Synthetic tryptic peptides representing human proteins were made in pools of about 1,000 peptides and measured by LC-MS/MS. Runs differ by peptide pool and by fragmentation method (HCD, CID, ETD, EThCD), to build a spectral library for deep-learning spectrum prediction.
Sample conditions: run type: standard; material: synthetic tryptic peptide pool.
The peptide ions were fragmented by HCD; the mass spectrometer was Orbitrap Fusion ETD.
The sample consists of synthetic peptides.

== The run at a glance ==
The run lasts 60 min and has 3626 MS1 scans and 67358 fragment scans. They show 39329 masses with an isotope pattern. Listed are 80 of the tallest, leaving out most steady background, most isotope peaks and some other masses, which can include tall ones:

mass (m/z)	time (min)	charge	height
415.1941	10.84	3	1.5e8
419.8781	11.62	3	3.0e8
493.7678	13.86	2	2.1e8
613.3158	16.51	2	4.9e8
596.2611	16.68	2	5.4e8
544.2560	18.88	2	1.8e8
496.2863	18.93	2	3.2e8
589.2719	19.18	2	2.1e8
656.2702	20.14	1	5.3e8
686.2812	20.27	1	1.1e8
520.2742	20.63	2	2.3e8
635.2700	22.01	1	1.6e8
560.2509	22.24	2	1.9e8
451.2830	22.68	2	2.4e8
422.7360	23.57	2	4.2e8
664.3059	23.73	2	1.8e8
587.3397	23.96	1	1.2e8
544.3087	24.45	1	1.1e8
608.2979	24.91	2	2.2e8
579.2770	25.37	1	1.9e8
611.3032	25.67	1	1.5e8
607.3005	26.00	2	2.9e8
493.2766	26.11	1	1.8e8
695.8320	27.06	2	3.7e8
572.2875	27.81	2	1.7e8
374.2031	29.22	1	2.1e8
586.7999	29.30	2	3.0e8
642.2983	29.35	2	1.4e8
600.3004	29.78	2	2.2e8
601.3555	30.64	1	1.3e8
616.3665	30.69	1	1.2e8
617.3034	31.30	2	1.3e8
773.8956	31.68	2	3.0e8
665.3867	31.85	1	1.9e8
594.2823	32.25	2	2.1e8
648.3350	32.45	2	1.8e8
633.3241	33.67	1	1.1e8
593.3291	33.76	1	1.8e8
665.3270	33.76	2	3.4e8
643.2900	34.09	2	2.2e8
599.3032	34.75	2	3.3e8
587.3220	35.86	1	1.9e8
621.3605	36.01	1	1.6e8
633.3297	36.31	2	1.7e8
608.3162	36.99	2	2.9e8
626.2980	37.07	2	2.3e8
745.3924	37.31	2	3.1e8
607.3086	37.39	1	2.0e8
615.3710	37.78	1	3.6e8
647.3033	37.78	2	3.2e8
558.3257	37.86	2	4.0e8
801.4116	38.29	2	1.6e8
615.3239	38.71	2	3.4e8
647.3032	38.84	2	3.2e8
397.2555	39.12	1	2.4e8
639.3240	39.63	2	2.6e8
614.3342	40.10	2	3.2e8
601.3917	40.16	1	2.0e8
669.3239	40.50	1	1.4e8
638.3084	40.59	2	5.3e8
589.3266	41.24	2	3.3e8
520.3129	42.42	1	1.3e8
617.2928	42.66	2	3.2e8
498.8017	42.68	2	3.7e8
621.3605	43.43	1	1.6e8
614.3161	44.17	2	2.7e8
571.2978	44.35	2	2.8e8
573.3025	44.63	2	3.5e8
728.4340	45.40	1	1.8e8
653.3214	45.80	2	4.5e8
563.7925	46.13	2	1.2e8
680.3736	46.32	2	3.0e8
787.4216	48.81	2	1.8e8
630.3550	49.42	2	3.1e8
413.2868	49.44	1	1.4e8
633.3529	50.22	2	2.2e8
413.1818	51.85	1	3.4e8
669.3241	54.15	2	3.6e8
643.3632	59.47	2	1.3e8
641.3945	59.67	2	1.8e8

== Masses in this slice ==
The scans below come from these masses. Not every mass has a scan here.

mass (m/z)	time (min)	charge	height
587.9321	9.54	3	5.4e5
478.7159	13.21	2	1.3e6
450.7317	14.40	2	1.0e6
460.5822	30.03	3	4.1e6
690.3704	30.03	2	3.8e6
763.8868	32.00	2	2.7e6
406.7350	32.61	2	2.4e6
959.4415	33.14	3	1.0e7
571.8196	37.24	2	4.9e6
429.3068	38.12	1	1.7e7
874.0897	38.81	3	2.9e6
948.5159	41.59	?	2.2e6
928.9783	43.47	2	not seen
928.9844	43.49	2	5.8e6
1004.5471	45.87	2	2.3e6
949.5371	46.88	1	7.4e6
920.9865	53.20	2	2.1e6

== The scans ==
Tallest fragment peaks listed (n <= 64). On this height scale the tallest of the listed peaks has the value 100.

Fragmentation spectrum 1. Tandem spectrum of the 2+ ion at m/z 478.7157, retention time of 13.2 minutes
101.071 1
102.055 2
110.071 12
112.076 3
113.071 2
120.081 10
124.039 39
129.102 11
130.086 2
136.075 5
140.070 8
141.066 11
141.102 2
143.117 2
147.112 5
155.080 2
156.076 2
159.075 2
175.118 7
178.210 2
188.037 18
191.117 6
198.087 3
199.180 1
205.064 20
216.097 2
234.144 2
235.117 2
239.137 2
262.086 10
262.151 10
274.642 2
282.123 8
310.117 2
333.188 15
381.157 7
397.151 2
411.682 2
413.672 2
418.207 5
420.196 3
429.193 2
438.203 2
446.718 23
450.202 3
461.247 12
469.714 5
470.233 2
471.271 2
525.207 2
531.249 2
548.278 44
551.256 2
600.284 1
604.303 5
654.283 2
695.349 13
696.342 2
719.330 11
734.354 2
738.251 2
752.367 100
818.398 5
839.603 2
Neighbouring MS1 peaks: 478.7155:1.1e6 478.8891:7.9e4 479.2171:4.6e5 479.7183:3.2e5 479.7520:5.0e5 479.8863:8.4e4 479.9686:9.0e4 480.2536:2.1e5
Assignment: GM(ox)GFSQASR
Reliability: 0.99
Alternatives: -
Peak labels: 752.367 -> y7+, 548.278 -> y5+, 446.718 -> p-CH4SO++, 205.064 -> b2+, 333.188 -> y3+, 695.349 -> y6+, 461.247 -> y4+, 141.066 -> b2-CH4SO+, 262.151 -> y2+, 120.081 -> immonium F, 262.086 -> b3+, 175.118 -> y1+, 469.714 -> p-H2O++, 418.207 -> y8-CH4SO++, 450.202 -> y8++, 198.087 -> b3-CH4SO+, 696.342 -> y6+ isotope, 734.354 -> y7-H2O+, 216.097 -> int SQ, 531.249 -> y5-NH3+, 274.642 -> y5++, 159.075 -> int AS, 101.071 -> immonium Q

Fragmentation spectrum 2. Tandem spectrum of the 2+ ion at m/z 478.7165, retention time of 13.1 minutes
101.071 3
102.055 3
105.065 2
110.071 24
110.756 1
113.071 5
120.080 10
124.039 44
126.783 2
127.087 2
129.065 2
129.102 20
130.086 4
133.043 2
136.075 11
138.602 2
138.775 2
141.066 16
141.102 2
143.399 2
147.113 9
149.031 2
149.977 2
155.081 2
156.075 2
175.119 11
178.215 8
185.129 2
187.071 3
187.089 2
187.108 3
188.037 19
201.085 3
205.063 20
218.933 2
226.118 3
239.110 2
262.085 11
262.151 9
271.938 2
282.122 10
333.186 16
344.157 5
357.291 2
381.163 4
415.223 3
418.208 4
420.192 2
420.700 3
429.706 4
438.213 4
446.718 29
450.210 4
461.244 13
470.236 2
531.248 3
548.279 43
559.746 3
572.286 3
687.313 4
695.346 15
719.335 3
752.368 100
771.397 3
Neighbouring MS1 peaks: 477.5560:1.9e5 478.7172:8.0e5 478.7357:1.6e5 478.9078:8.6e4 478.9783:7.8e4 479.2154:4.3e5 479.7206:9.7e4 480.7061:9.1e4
Same precursor as scan 1 and at about the same time. Recurring here: that scan's y1+, y2+, y3+, y4+, y5+, y6+, y7+ and y8++.
Assignment: GM(ox)GFSQASR
Reliability: 0.99
Alternatives: -
Peak labels: 752.368 -> y7+, 548.279 -> y5+, 446.718 -> p-CH4SO++, 205.063 -> b2+, 333.186 -> y3+, 141.066 -> b2-CH4SO+, 695.346 -> y6+, 461.244 -> y4+, 175.119 -> y1+, 262.085 -> b3+, 120.080 -> immonium F, 262.151 -> y2+, 418.208 -> y8-CH4SO++, 450.210 -> y8++, 101.071 -> immonium Q, 531.248 -> y5-NH3+, 420.192 -> int GFSQ

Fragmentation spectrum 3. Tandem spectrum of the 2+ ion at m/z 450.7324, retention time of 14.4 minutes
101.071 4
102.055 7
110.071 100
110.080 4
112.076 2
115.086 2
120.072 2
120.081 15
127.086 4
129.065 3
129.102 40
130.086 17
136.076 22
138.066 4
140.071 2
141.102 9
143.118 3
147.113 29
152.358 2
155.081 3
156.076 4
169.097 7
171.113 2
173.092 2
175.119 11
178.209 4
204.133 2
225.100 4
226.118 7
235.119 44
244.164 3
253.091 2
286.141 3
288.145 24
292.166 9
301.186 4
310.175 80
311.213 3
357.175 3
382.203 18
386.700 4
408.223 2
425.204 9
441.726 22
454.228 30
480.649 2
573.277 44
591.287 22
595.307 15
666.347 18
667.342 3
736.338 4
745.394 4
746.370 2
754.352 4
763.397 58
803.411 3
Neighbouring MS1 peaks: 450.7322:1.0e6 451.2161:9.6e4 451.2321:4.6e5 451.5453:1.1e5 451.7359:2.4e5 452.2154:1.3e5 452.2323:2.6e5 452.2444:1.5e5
Assignment: HPAGIDYK
Reliability: 0.99
Alternatives: -
Peak labels: 110.071 -> immonium H, 310.175 -> y2+, 763.397 -> y7+, 235.119 -> b2+, 573.277 -> b6-H2O+, 129.102 -> y1-H2O+, 454.228 -> int PAGID, 147.113 -> y1+, 288.145 -> b3-H2O+, 591.287 -> b6+, 441.726 -> p-H2O++, 136.076 -> immonium Y, 382.203 -> y7++, 666.347 -> y6+, 130.086 -> y1-NH3+, 595.307 -> y5+, 141.102 -> int PA-CO, 292.166 -> y2-H2O+, 425.204 -> y3+, 169.097 -> int PA, 226.118 -> int PAG, 754.352 -> b7+, 736.338 -> b7-H2O+, 101.071 -> int AG-CO, 745.394 -> y7-H2O+, 143.118 -> int GI-CO, 357.175 -> int AGID, 286.141 -> int GID, 129.065 -> int AG, 667.342 -> y6+ isotope, 746.370 -> y7-NH3+, 171.113 -> int GI

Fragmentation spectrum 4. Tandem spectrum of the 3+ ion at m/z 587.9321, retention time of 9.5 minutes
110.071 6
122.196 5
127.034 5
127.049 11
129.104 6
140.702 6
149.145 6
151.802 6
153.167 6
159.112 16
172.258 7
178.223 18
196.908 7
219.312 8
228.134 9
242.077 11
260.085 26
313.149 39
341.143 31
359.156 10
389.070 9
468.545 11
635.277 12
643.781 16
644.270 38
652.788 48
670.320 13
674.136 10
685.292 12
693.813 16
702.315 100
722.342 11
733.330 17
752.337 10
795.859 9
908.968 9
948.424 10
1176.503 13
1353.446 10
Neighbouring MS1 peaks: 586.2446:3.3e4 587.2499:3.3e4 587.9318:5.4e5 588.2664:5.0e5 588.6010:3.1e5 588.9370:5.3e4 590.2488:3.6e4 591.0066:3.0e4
Assignment: GDSVVQNNNTSQM(ox)SHK
Reliability: 0.90
Alternatives: -
Peak labels: 702.315 -> y12++, 652.788 -> y11++, 644.270 -> y11-NH3++, 341.143 -> b4-H2O+, 260.085 -> b3+, 733.330 -> y6+, 643.781 -> y11-H2O++, 693.813 -> y12-NH3++, 1176.503 -> y10+, 670.320 -> y12-CH4SO++, 242.077 -> b3-H2O+, 359.156 -> b4+, 948.424 -> y8+, 228.134 -> int VQ, 110.071 -> immonium H, 129.104 -> y1-H2O+

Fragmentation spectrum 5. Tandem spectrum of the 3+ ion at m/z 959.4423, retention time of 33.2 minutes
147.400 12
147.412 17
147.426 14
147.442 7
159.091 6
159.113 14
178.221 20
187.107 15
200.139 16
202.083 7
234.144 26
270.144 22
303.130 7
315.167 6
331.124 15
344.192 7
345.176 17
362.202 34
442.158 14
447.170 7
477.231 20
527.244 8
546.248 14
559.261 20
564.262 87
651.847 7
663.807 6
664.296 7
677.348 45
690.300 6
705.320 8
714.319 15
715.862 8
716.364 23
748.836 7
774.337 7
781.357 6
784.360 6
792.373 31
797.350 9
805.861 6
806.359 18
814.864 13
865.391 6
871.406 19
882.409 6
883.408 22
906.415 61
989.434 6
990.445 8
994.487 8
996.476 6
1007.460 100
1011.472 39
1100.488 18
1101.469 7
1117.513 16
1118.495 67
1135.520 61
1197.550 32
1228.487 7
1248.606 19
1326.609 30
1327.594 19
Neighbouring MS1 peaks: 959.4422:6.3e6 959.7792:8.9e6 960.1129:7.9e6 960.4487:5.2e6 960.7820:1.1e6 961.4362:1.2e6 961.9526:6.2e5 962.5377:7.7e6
Assignment: VSTEESLHQWETSNIQTNDISDQSK
Reliability: 0.99
Alternatives: -
Peak labels: 1007.460 -> y9+, 564.262 -> y5+, 1118.495 -> y10-NH3+, 906.415 -> y8+, 1135.520 -> y10+, 677.348 -> y6+, 1011.472 -> b9+, 362.202 -> y3+, 1197.550 -> b10+, 792.373 -> y7+, 1326.609 -> b11+, 234.144 -> y2+, 883.408 -> b8+, 270.144 -> b3-H2O+, 477.231 -> y4+, 559.261 -> y10-H2O++, 1327.594 -> b11+ isotope, 1248.606 -> y11+, 871.406 -> b15++, 1100.488 -> b19++, 806.359 -> b14-NH3++, 345.176 -> y3-NH3+, 1117.513 -> y10-H2O+, 331.124 -> int TND, 714.319 -> b12++, 187.107 -> b2+, 546.248 -> b5+, 159.113 -> a2+, 814.864 -> b14++, 990.445 -> y9-NH3+, 705.320 -> b12-H2O++, 748.836 -> b13-H2O++, 202.083 -> int SN, 303.130 -> int TSN, 344.192 -> y3-H2O+, 447.170 -> int STEE, 159.091 -> immonium W, 865.391 -> b8-H2O+, 663.807 -> b11++, 315.167 -> int SNI, 805.861 -> b14-H2O++

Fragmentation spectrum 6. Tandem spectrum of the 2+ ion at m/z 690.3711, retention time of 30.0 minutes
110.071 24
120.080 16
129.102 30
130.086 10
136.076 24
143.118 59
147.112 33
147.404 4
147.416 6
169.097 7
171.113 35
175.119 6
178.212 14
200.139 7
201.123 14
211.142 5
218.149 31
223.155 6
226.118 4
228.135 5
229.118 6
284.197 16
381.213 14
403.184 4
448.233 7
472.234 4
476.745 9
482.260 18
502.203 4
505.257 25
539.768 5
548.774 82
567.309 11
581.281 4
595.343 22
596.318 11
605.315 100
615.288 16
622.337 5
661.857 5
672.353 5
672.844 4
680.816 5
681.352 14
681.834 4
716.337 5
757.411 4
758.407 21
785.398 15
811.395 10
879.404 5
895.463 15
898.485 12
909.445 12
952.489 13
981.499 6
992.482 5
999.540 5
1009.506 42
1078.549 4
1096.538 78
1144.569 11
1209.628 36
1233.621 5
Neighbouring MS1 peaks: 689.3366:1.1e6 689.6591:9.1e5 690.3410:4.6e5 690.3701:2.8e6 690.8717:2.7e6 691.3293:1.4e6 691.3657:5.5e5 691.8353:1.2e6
Assignment: GILSGGHYITYAK
Reliability: 0.99
Alternatives: -
Peak labels: 605.315 -> y11++, 548.774 -> y10++, 1096.538 -> y10+, 143.118 -> a2+, 1009.506 -> y9+, 1209.628 -> y11+, 171.113 -> b2+, 147.112 -> y1+, 218.149 -> y2+, 129.102 -> y1-H2O+, 505.257 -> y9++, 110.071 -> immonium H, 136.076 -> immonium Y, 595.343 -> y5+, 758.407 -> y6+, 482.260 -> y4+, 284.197 -> b3+, 895.463 -> y7+, 785.398 -> b8+, 381.213 -> y3+, 201.123 -> y2-NH3+, 952.489 -> y8+, 898.485 -> b9+, 1144.569 -> b11-H2O+, 130.086 -> y1-NH3+, 476.745 -> y8++, 200.139 -> y2-H2O+, 448.233 -> y7++, 622.337 -> b7+, 1233.621 -> b12+, 539.768 -> y10-H2O++, 661.857 -> y12++, 992.482 -> y9-NH3+

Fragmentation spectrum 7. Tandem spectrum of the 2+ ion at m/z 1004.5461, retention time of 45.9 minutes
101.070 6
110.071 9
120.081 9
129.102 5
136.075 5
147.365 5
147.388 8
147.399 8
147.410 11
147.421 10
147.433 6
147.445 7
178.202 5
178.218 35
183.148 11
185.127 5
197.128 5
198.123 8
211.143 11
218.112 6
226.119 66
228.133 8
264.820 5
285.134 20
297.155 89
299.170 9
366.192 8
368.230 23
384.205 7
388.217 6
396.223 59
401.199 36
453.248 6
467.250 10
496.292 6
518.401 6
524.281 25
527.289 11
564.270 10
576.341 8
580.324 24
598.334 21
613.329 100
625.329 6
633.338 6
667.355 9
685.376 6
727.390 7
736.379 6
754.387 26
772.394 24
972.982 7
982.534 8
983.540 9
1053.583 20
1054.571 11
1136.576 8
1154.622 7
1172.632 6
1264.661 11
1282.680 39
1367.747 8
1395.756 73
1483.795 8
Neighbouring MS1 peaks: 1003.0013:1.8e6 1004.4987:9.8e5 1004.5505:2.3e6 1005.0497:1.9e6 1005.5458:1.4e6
Assignment: HFVTISSPLATQIPQAVGAA
Reliability: 0.99
Alternatives: -
Peak labels: 613.329 -> y7+, 297.155 -> int PQA, 1395.756 -> b13+, 226.119 -> int PQ, 396.223 -> int PQAV, 1282.680 -> b12+, 754.387 -> b7-H2O+, 524.281 -> int PQAVGA, 580.324 -> b5-H2O+, 772.394 -> b7+, 598.334 -> b5+, 1053.583 -> b10+, 285.134 -> b2+, 1054.571 -> b10+ isotope, 1264.661 -> b12-H2O+, 211.143 -> int PL, 183.148 -> int PL-CO, 527.289 -> b10++, 467.250 -> b4-H2O+, 110.071 -> immonium H, 299.170 -> y4-H2O+, 983.540 -> b9+ isotope, 120.081 -> immonium F, 667.355 -> b6-H2O+, 366.192 -> b3-H2O+, 982.534 -> b9+, 198.123 -> int PQ-CO, 228.133 -> int AVG, 384.205 -> b3+, 1154.622 -> b11+, 453.248 -> int PQAVG, 685.376 -> b6+, 101.070 -> immonium Q, 388.217 -> y5+, 218.112 -> y3+, 633.338 -> b12-NH3++, 185.127 -> int LA

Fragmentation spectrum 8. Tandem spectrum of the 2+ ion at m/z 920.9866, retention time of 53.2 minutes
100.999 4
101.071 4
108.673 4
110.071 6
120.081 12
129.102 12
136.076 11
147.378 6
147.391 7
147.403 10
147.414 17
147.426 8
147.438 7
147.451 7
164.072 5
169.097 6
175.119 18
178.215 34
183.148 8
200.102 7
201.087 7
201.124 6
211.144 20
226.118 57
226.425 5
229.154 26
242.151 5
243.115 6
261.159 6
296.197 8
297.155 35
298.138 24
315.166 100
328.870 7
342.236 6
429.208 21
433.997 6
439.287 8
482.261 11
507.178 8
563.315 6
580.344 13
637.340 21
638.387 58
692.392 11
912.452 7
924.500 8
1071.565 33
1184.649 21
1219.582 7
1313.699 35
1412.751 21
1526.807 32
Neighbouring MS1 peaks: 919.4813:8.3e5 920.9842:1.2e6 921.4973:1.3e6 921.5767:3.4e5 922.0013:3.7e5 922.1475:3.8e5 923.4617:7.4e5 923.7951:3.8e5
Assignment: VTLIQMTHFLEVNPQA
Reliability: 0.90
Alternatives: -
Peak labels: 315.166 -> y3+, 226.118 -> int PQ, 1313.699 -> b11+, 297.155 -> y3-H2O+, 1071.565 -> b9+, 1526.807 -> b13+, 298.138 -> y3-NH3+, 1184.649 -> b10+, 429.208 -> y4+, 1412.751 -> b12+, 120.081 -> immonium F, 924.500 -> b8+, 296.197 -> b3-H2O+, 200.102 -> y2-H2O+, 201.087 -> y2-NH3+, 110.071 -> immonium H, 261.159 -> int FL, 201.124 -> b2+, 242.151 -> int IQ, 101.071 -> immonium Q

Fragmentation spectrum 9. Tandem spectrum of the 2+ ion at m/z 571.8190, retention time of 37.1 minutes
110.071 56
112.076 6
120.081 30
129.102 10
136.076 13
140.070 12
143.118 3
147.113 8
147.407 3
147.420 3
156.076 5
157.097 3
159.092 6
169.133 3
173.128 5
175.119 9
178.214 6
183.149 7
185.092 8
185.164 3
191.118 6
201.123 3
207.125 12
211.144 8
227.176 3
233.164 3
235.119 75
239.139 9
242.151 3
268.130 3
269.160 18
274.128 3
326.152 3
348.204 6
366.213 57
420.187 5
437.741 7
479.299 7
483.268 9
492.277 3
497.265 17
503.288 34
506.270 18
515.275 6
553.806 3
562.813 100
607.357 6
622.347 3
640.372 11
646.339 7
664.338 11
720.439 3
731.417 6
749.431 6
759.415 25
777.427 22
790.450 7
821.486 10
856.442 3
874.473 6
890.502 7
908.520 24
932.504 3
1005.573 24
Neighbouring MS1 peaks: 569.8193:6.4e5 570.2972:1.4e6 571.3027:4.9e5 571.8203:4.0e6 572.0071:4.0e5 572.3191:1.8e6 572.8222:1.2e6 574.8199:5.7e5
Assignment: HPSTLQLPHL
Reliability: 0.99
Alternatives: -
Peak labels: 562.813 -> p-H2O++, 235.119 -> b2+, 366.213 -> y3+, 110.071 -> immonium H, 503.288 -> y9++, 759.415 -> b7-H2O+, 908.520 -> y8+, 1005.573 -> y9+, 777.427 -> b7+, 506.270 -> b9++, 269.160 -> y2+, 497.265 -> b9-H2O++, 207.125 -> a2+, 664.338 -> b6+, 640.372 -> int PSTLQL, 821.486 -> y7+, 185.092 -> int PS, 211.144 -> int LP, 183.149 -> int LP-CO, 437.741 -> b8++, 479.299 -> y4+, 890.502 -> y8-H2O+, 749.431 -> a7+, 607.357 -> y5+, 348.204 -> y3-H2O+, 874.473 -> b8+, 242.151 -> int LQ, 720.439 -> y6+, 157.097 -> int PS-CO

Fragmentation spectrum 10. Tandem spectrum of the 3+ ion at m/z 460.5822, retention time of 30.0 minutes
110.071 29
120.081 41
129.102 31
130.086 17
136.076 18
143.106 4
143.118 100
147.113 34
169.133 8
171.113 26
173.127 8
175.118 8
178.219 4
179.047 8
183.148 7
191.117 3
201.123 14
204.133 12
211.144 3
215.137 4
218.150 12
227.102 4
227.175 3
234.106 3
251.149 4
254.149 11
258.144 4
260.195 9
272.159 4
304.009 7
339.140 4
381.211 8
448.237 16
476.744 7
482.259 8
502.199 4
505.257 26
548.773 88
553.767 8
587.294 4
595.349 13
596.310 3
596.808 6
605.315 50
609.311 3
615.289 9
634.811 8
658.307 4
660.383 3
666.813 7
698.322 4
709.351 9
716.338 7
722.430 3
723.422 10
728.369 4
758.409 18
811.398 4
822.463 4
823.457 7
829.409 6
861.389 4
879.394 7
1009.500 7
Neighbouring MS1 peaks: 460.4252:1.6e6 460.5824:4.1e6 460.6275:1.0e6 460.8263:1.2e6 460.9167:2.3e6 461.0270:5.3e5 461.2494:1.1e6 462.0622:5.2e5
Same neutral mass as scan 6, in a different charge state and at about the same time. Recurring here: that scan's y5+, y6+, y7++, y8++, y9+, y9++, y10++ and y11++.
Assignment: GILSGGHYITYAK
Reliability: 0.99
Alternatives: -
Peak labels: 143.118 -> a2+, 548.773 -> y10++, 605.315 -> y11++, 147.113 -> y1+, 129.102 -> y1-H2O+, 110.071 -> immonium H, 171.113 -> b2+, 505.257 -> y9++, 758.409 -> y6+, 136.076 -> immonium Y, 130.086 -> y1-NH3+, 448.237 -> y7++, 201.123 -> y2-NH3+, 595.349 -> y5+, 218.150 -> y2+, 381.211 -> y3+, 482.259 -> y4+, 1009.500 -> y9+, 476.744 -> y8++, 596.808 -> y11-NH3++, 339.140 -> int SGGH, 258.144 -> int LSG, 215.137 -> int IT, 227.175 -> int IL, 596.310 -> y11-H2O++

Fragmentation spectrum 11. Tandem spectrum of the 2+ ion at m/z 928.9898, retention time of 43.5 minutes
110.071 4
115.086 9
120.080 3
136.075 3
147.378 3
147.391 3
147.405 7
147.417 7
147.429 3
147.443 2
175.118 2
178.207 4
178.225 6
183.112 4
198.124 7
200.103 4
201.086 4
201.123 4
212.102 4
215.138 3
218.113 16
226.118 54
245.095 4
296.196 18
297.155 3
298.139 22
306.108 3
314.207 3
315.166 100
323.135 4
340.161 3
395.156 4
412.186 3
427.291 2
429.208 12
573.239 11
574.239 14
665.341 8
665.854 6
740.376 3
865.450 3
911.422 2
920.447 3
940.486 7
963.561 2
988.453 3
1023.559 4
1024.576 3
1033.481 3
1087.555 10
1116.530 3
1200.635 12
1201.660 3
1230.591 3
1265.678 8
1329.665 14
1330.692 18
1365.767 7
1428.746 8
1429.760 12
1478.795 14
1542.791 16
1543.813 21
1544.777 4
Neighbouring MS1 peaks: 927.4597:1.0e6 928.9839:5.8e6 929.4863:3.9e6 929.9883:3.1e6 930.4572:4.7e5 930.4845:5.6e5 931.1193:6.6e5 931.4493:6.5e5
Relative to scan 8, the neutral mass is about 16.01 Da heavier. Recurring here: scan 8's b2+, y3+ and y4+. Shifted by that mass: that scan's b8+ to 940.486, b9+ to 1087.555, b10+ to 1200.635, b12+ to 1428.746, b13+ to 1542.791.
Assignment: VTLIQM(ox)THFLEVNPQA
Reliability: 0.90
Alternatives: -
Peak labels: 315.166 -> y3+, 226.118 -> int PQ, 298.139 -> y3-NH3+, 1543.813 -> b13+ isotope, 296.196 -> b3-H2O+, 1542.791 -> b13+, 218.113 -> y2+, 1329.665 -> b11+, 1478.795 -> b13-CH4SO+, 1429.760 -> b12+ isotope, 429.208 -> y4+, 1200.635 -> b10+, 1087.555 -> b9+, 1428.746 -> b12+, 665.341 -> b11++, 1265.678 -> b11-CH4SO+, 198.124 -> int PQ-CO, 940.486 -> b8+, 665.854 -> b11++ isotope, 110.071 -> immonium H, 200.103 -> y2-H2O+, 201.123 -> b2+, 1023.559 -> b9-CH4SO+, 201.086 -> y2-NH3+, 183.112 -> b2-H2O+, 212.102 -> int NP, 120.080 -> immonium F, 215.138 -> int TL, 297.155 -> y3-H2O+, 1024.576 -> b9-CH4SO+ isotope, 412.186 -> y4-NH3+, 314.207 -> b3+, 340.161 -> int NPQ, 427.291 -> b4+

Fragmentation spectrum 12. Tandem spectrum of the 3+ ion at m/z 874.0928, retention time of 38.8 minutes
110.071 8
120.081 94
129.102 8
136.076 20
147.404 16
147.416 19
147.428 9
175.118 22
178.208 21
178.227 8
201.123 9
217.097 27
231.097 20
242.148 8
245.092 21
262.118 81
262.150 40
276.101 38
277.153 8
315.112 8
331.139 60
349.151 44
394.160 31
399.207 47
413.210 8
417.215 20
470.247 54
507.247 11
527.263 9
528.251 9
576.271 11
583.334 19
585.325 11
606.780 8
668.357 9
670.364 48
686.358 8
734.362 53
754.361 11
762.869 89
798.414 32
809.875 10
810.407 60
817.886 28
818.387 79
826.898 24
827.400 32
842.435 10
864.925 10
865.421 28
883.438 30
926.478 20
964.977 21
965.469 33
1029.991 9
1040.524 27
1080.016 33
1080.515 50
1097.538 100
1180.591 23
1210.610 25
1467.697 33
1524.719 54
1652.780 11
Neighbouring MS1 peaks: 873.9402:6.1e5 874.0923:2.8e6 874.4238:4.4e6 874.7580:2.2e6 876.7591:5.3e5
Assignment: FNSLTEYIQGPC(cam)IGNQQSLAHSR
Reliability: 0.99
Alternatives: -
Peak labels: 1097.538 -> y10+, 120.081 -> immonium F, 762.869 -> y14++, 262.118 -> b2+, 818.387 -> y15-NH3++, 331.139 -> b3-H2O+, 470.247 -> y4+, 1524.719 -> y14+, 734.362 -> y13++, 1080.515 -> y10-NH3+, 670.364 -> y6+, 399.207 -> y3+, 349.151 -> b3+, 262.150 -> y2+, 1467.697 -> y13+, 1080.016 -> y19++, 965.469 -> y17++ isotope, 798.414 -> y7+, 827.400 -> y15++ isotope, 394.160 -> int TEY, 883.438 -> y16++, 817.886 -> y15-H2O++, 1040.524 -> y9+, 1210.610 -> y11+, 826.898 -> y15++, 175.118 -> y1+, 964.977 -> y17++, 245.092 -> b2-NH3+, 231.097 -> int TE, 136.076 -> immonium Y, 926.478 -> y8+, 583.334 -> y5+, 754.361 -> y14-NH3++, 507.247 -> int LTEY, 1652.780 -> y15+, 201.123 -> int SL, 315.112 -> int GPC(cam), 277.153 -> int YI, 242.148 -> int IQ, 110.071 -> immonium H, 413.210 -> int IGNQ

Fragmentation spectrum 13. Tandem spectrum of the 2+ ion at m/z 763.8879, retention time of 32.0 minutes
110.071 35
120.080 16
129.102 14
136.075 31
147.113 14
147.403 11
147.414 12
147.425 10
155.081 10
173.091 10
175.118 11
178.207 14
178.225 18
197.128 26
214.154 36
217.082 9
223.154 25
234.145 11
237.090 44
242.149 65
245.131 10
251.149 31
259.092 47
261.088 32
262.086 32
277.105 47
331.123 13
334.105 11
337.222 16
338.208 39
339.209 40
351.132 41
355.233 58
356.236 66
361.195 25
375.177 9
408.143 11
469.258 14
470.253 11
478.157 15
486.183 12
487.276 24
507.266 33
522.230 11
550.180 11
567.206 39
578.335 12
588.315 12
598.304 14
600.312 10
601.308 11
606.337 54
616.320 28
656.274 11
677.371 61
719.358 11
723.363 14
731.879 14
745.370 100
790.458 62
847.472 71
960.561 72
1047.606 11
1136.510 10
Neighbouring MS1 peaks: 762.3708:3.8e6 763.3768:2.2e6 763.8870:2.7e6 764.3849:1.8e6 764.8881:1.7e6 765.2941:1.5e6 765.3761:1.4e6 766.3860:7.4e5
Assignment: HIQQVALGISENM(ox)A
Reliability: 0.99
Alternatives: -
Peak labels: 960.561 -> b9+, 847.472 -> b8+, 242.149 -> int ALG, 790.458 -> b7+, 677.371 -> b6+, 355.233 -> int ALGI, 606.337 -> b5+, 237.090 -> y2+, 351.132 -> y3+, 567.206 -> y5+, 110.071 -> immonium H, 507.266 -> b4+, 251.149 -> b2+, 361.195 -> b3-H2O+, 223.154 -> a2+, 478.157 -> int SENM(ox), 731.879 -> p-CH4SO++, 331.123 -> int SEN, 588.315 -> b5-H2O+, 578.335 -> a5+, 719.358 -> b13++, 334.105 -> y3-NH3+, 550.180 -> y5-NH3+, 1047.606 -> b10+, 173.091 -> y2-CH4SO+

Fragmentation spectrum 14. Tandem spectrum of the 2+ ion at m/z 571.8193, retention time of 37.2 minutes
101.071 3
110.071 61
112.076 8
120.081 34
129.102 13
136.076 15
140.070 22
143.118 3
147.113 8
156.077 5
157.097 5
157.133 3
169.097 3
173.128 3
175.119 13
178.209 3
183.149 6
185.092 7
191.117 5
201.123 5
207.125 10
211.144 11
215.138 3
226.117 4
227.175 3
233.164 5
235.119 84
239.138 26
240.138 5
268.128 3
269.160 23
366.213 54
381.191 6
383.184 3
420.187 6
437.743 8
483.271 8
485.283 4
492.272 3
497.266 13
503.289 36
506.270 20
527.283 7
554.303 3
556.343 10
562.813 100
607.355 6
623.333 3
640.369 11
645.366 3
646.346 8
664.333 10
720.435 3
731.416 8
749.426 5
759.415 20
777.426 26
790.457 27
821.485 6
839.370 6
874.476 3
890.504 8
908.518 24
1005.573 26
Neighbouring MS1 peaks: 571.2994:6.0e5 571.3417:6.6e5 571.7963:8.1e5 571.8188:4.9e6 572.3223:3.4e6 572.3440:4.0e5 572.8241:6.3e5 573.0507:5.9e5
Same precursor as scan 9 and at about the same time. The peaks in common include that scan's y2+, y3+, y5+, y6+, y7+, y8+, y9+ and y9++.
Assignment: HPSTLQLPHL
Reliability: 0.99
Alternatives: -
Peak labels: 562.813 -> p-H2O++, 235.119 -> b2+, 110.071 -> immonium H, 366.213 -> y3+, 503.289 -> y9++, 1005.573 -> y9+, 777.426 -> b7+, 908.518 -> y8+, 269.160 -> y2+, 759.415 -> b7-H2O+, 506.270 -> b9++, 497.266 -> b9-H2O++, 211.144 -> int LP, 640.369 -> int PSTLQL, 664.333 -> b6+, 207.125 -> a2+, 890.504 -> y8-H2O+, 437.743 -> b8++, 185.092 -> int PS, 527.283 -> int PSTLQ, 821.485 -> y7+, 183.149 -> int LP-CO, 607.355 -> y5+, 749.426 -> a7+, 157.097 -> int PS-CO, 874.476 -> b8+, 720.435 -> y6+, 101.071 -> immonium Q, 215.138 -> int TL

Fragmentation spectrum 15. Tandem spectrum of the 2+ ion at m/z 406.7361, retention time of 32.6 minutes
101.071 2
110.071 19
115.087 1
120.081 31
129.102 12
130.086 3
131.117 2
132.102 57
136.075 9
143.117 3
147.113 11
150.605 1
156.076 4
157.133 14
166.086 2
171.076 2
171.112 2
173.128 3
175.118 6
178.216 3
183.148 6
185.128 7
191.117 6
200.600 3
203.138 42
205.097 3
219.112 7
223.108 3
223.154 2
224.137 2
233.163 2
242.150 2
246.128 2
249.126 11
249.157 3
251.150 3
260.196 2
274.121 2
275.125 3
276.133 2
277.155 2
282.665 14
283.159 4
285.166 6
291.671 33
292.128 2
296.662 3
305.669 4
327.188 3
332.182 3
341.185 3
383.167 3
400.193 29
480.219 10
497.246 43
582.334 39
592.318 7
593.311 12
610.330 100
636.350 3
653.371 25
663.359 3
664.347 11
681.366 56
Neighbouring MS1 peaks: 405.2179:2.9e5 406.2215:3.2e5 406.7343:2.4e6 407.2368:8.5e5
Assignment: QRDPLAL
Reliability: 0.99
Alternatives: -
Peak labels: 610.330 -> b5+, 132.102 -> y1+, 681.366 -> b6+, 497.246 -> b4+, 203.138 -> y2+, 582.334 -> a5+, 400.193 -> b3+, 653.371 -> a6+, 249.126 -> b4++, 480.219 -> b4-NH3+, 592.318 -> b5-H2O+, 185.128 -> y2-H2O+, 285.166 -> b2+, 305.669 -> b5++, 332.182 -> b6-H2O++, 296.662 -> b5-H2O++, 341.185 -> b6++, 663.359 -> b6-H2O+, 383.167 -> b3-NH3+, 101.071 -> a1+

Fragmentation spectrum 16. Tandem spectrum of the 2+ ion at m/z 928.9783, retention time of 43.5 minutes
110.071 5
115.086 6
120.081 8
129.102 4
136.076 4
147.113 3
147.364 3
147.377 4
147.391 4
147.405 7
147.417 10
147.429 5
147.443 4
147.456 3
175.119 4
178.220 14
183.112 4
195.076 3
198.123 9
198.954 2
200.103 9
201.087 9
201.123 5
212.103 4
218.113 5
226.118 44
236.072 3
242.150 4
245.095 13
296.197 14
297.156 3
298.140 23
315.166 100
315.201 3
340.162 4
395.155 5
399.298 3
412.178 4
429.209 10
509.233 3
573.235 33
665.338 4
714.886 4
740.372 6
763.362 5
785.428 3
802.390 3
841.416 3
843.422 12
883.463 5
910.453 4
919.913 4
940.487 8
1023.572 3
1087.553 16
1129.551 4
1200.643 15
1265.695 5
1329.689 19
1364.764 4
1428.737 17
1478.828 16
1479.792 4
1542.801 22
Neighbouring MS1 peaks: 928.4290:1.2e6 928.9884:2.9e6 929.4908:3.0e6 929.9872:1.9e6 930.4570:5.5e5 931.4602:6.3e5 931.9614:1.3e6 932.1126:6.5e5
Same precursor as scan 11 and at about the same time. Shared peaks include that scan's b10+, b11+, b11++, b12+, b13+, y2+, y3+ and y4+.
Assignment: VTLIQM(ox)THFLEVNPQA
Reliability: 0.99
Alternatives: -
Peak labels: 315.166 -> y3+, 226.118 -> int PQ, 298.140 -> y3-NH3+, 1542.801 -> b13+, 1329.689 -> b11+, 1428.737 -> b12+, 1087.553 -> b9+, 1200.643 -> b10+, 296.197 -> b3-H2O+, 429.209 -> y4+, 200.103 -> y2-H2O+, 201.087 -> y2-NH3+, 198.123 -> int PQ-CO, 120.081 -> immonium F, 940.487 -> b8+, 110.071 -> immonium H, 201.123 -> b2+, 218.113 -> y2+, 1265.695 -> b11-CH4SO+, 242.150 -> int IQ, 1364.764 -> b12-CH4SO+, 340.162 -> int NPQ, 212.103 -> int NP, 412.178 -> y4-NH3+, 665.338 -> b11++, 183.112 -> b2-H2O+, 714.886 -> b12++, 1023.572 -> b9-CH4SO+, 297.156 -> y3-H2O+, 785.428 -> b7-H2O+

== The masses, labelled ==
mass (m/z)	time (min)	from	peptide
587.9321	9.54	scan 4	GDSVVQNNNTSQM(ox)SHK
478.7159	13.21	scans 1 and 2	GM(ox)GFSQASR
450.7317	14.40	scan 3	HPAGIDYK
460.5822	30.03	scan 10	GILSGGHYITYAK
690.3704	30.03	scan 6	GILSGGHYITYAK
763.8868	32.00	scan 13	HIQQVALGISENM(ox)A
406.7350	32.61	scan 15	QRDPLAL
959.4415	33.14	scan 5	VSTEESLHQWETSNIQTNDISDQSK
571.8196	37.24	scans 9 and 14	HPSTLQLPHL
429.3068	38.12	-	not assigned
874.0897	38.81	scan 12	FNSLTEYIQGPC(cam)IGNQQSLAHSR
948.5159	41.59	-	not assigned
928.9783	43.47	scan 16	VTLIQM(ox)THFLEVNPQA
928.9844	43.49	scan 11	VTLIQM(ox)THFLEVNPQA
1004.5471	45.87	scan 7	HFVTISSPLATQIPQAVGAA
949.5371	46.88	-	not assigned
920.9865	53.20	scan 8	VTLIQMTHFLEVNPQA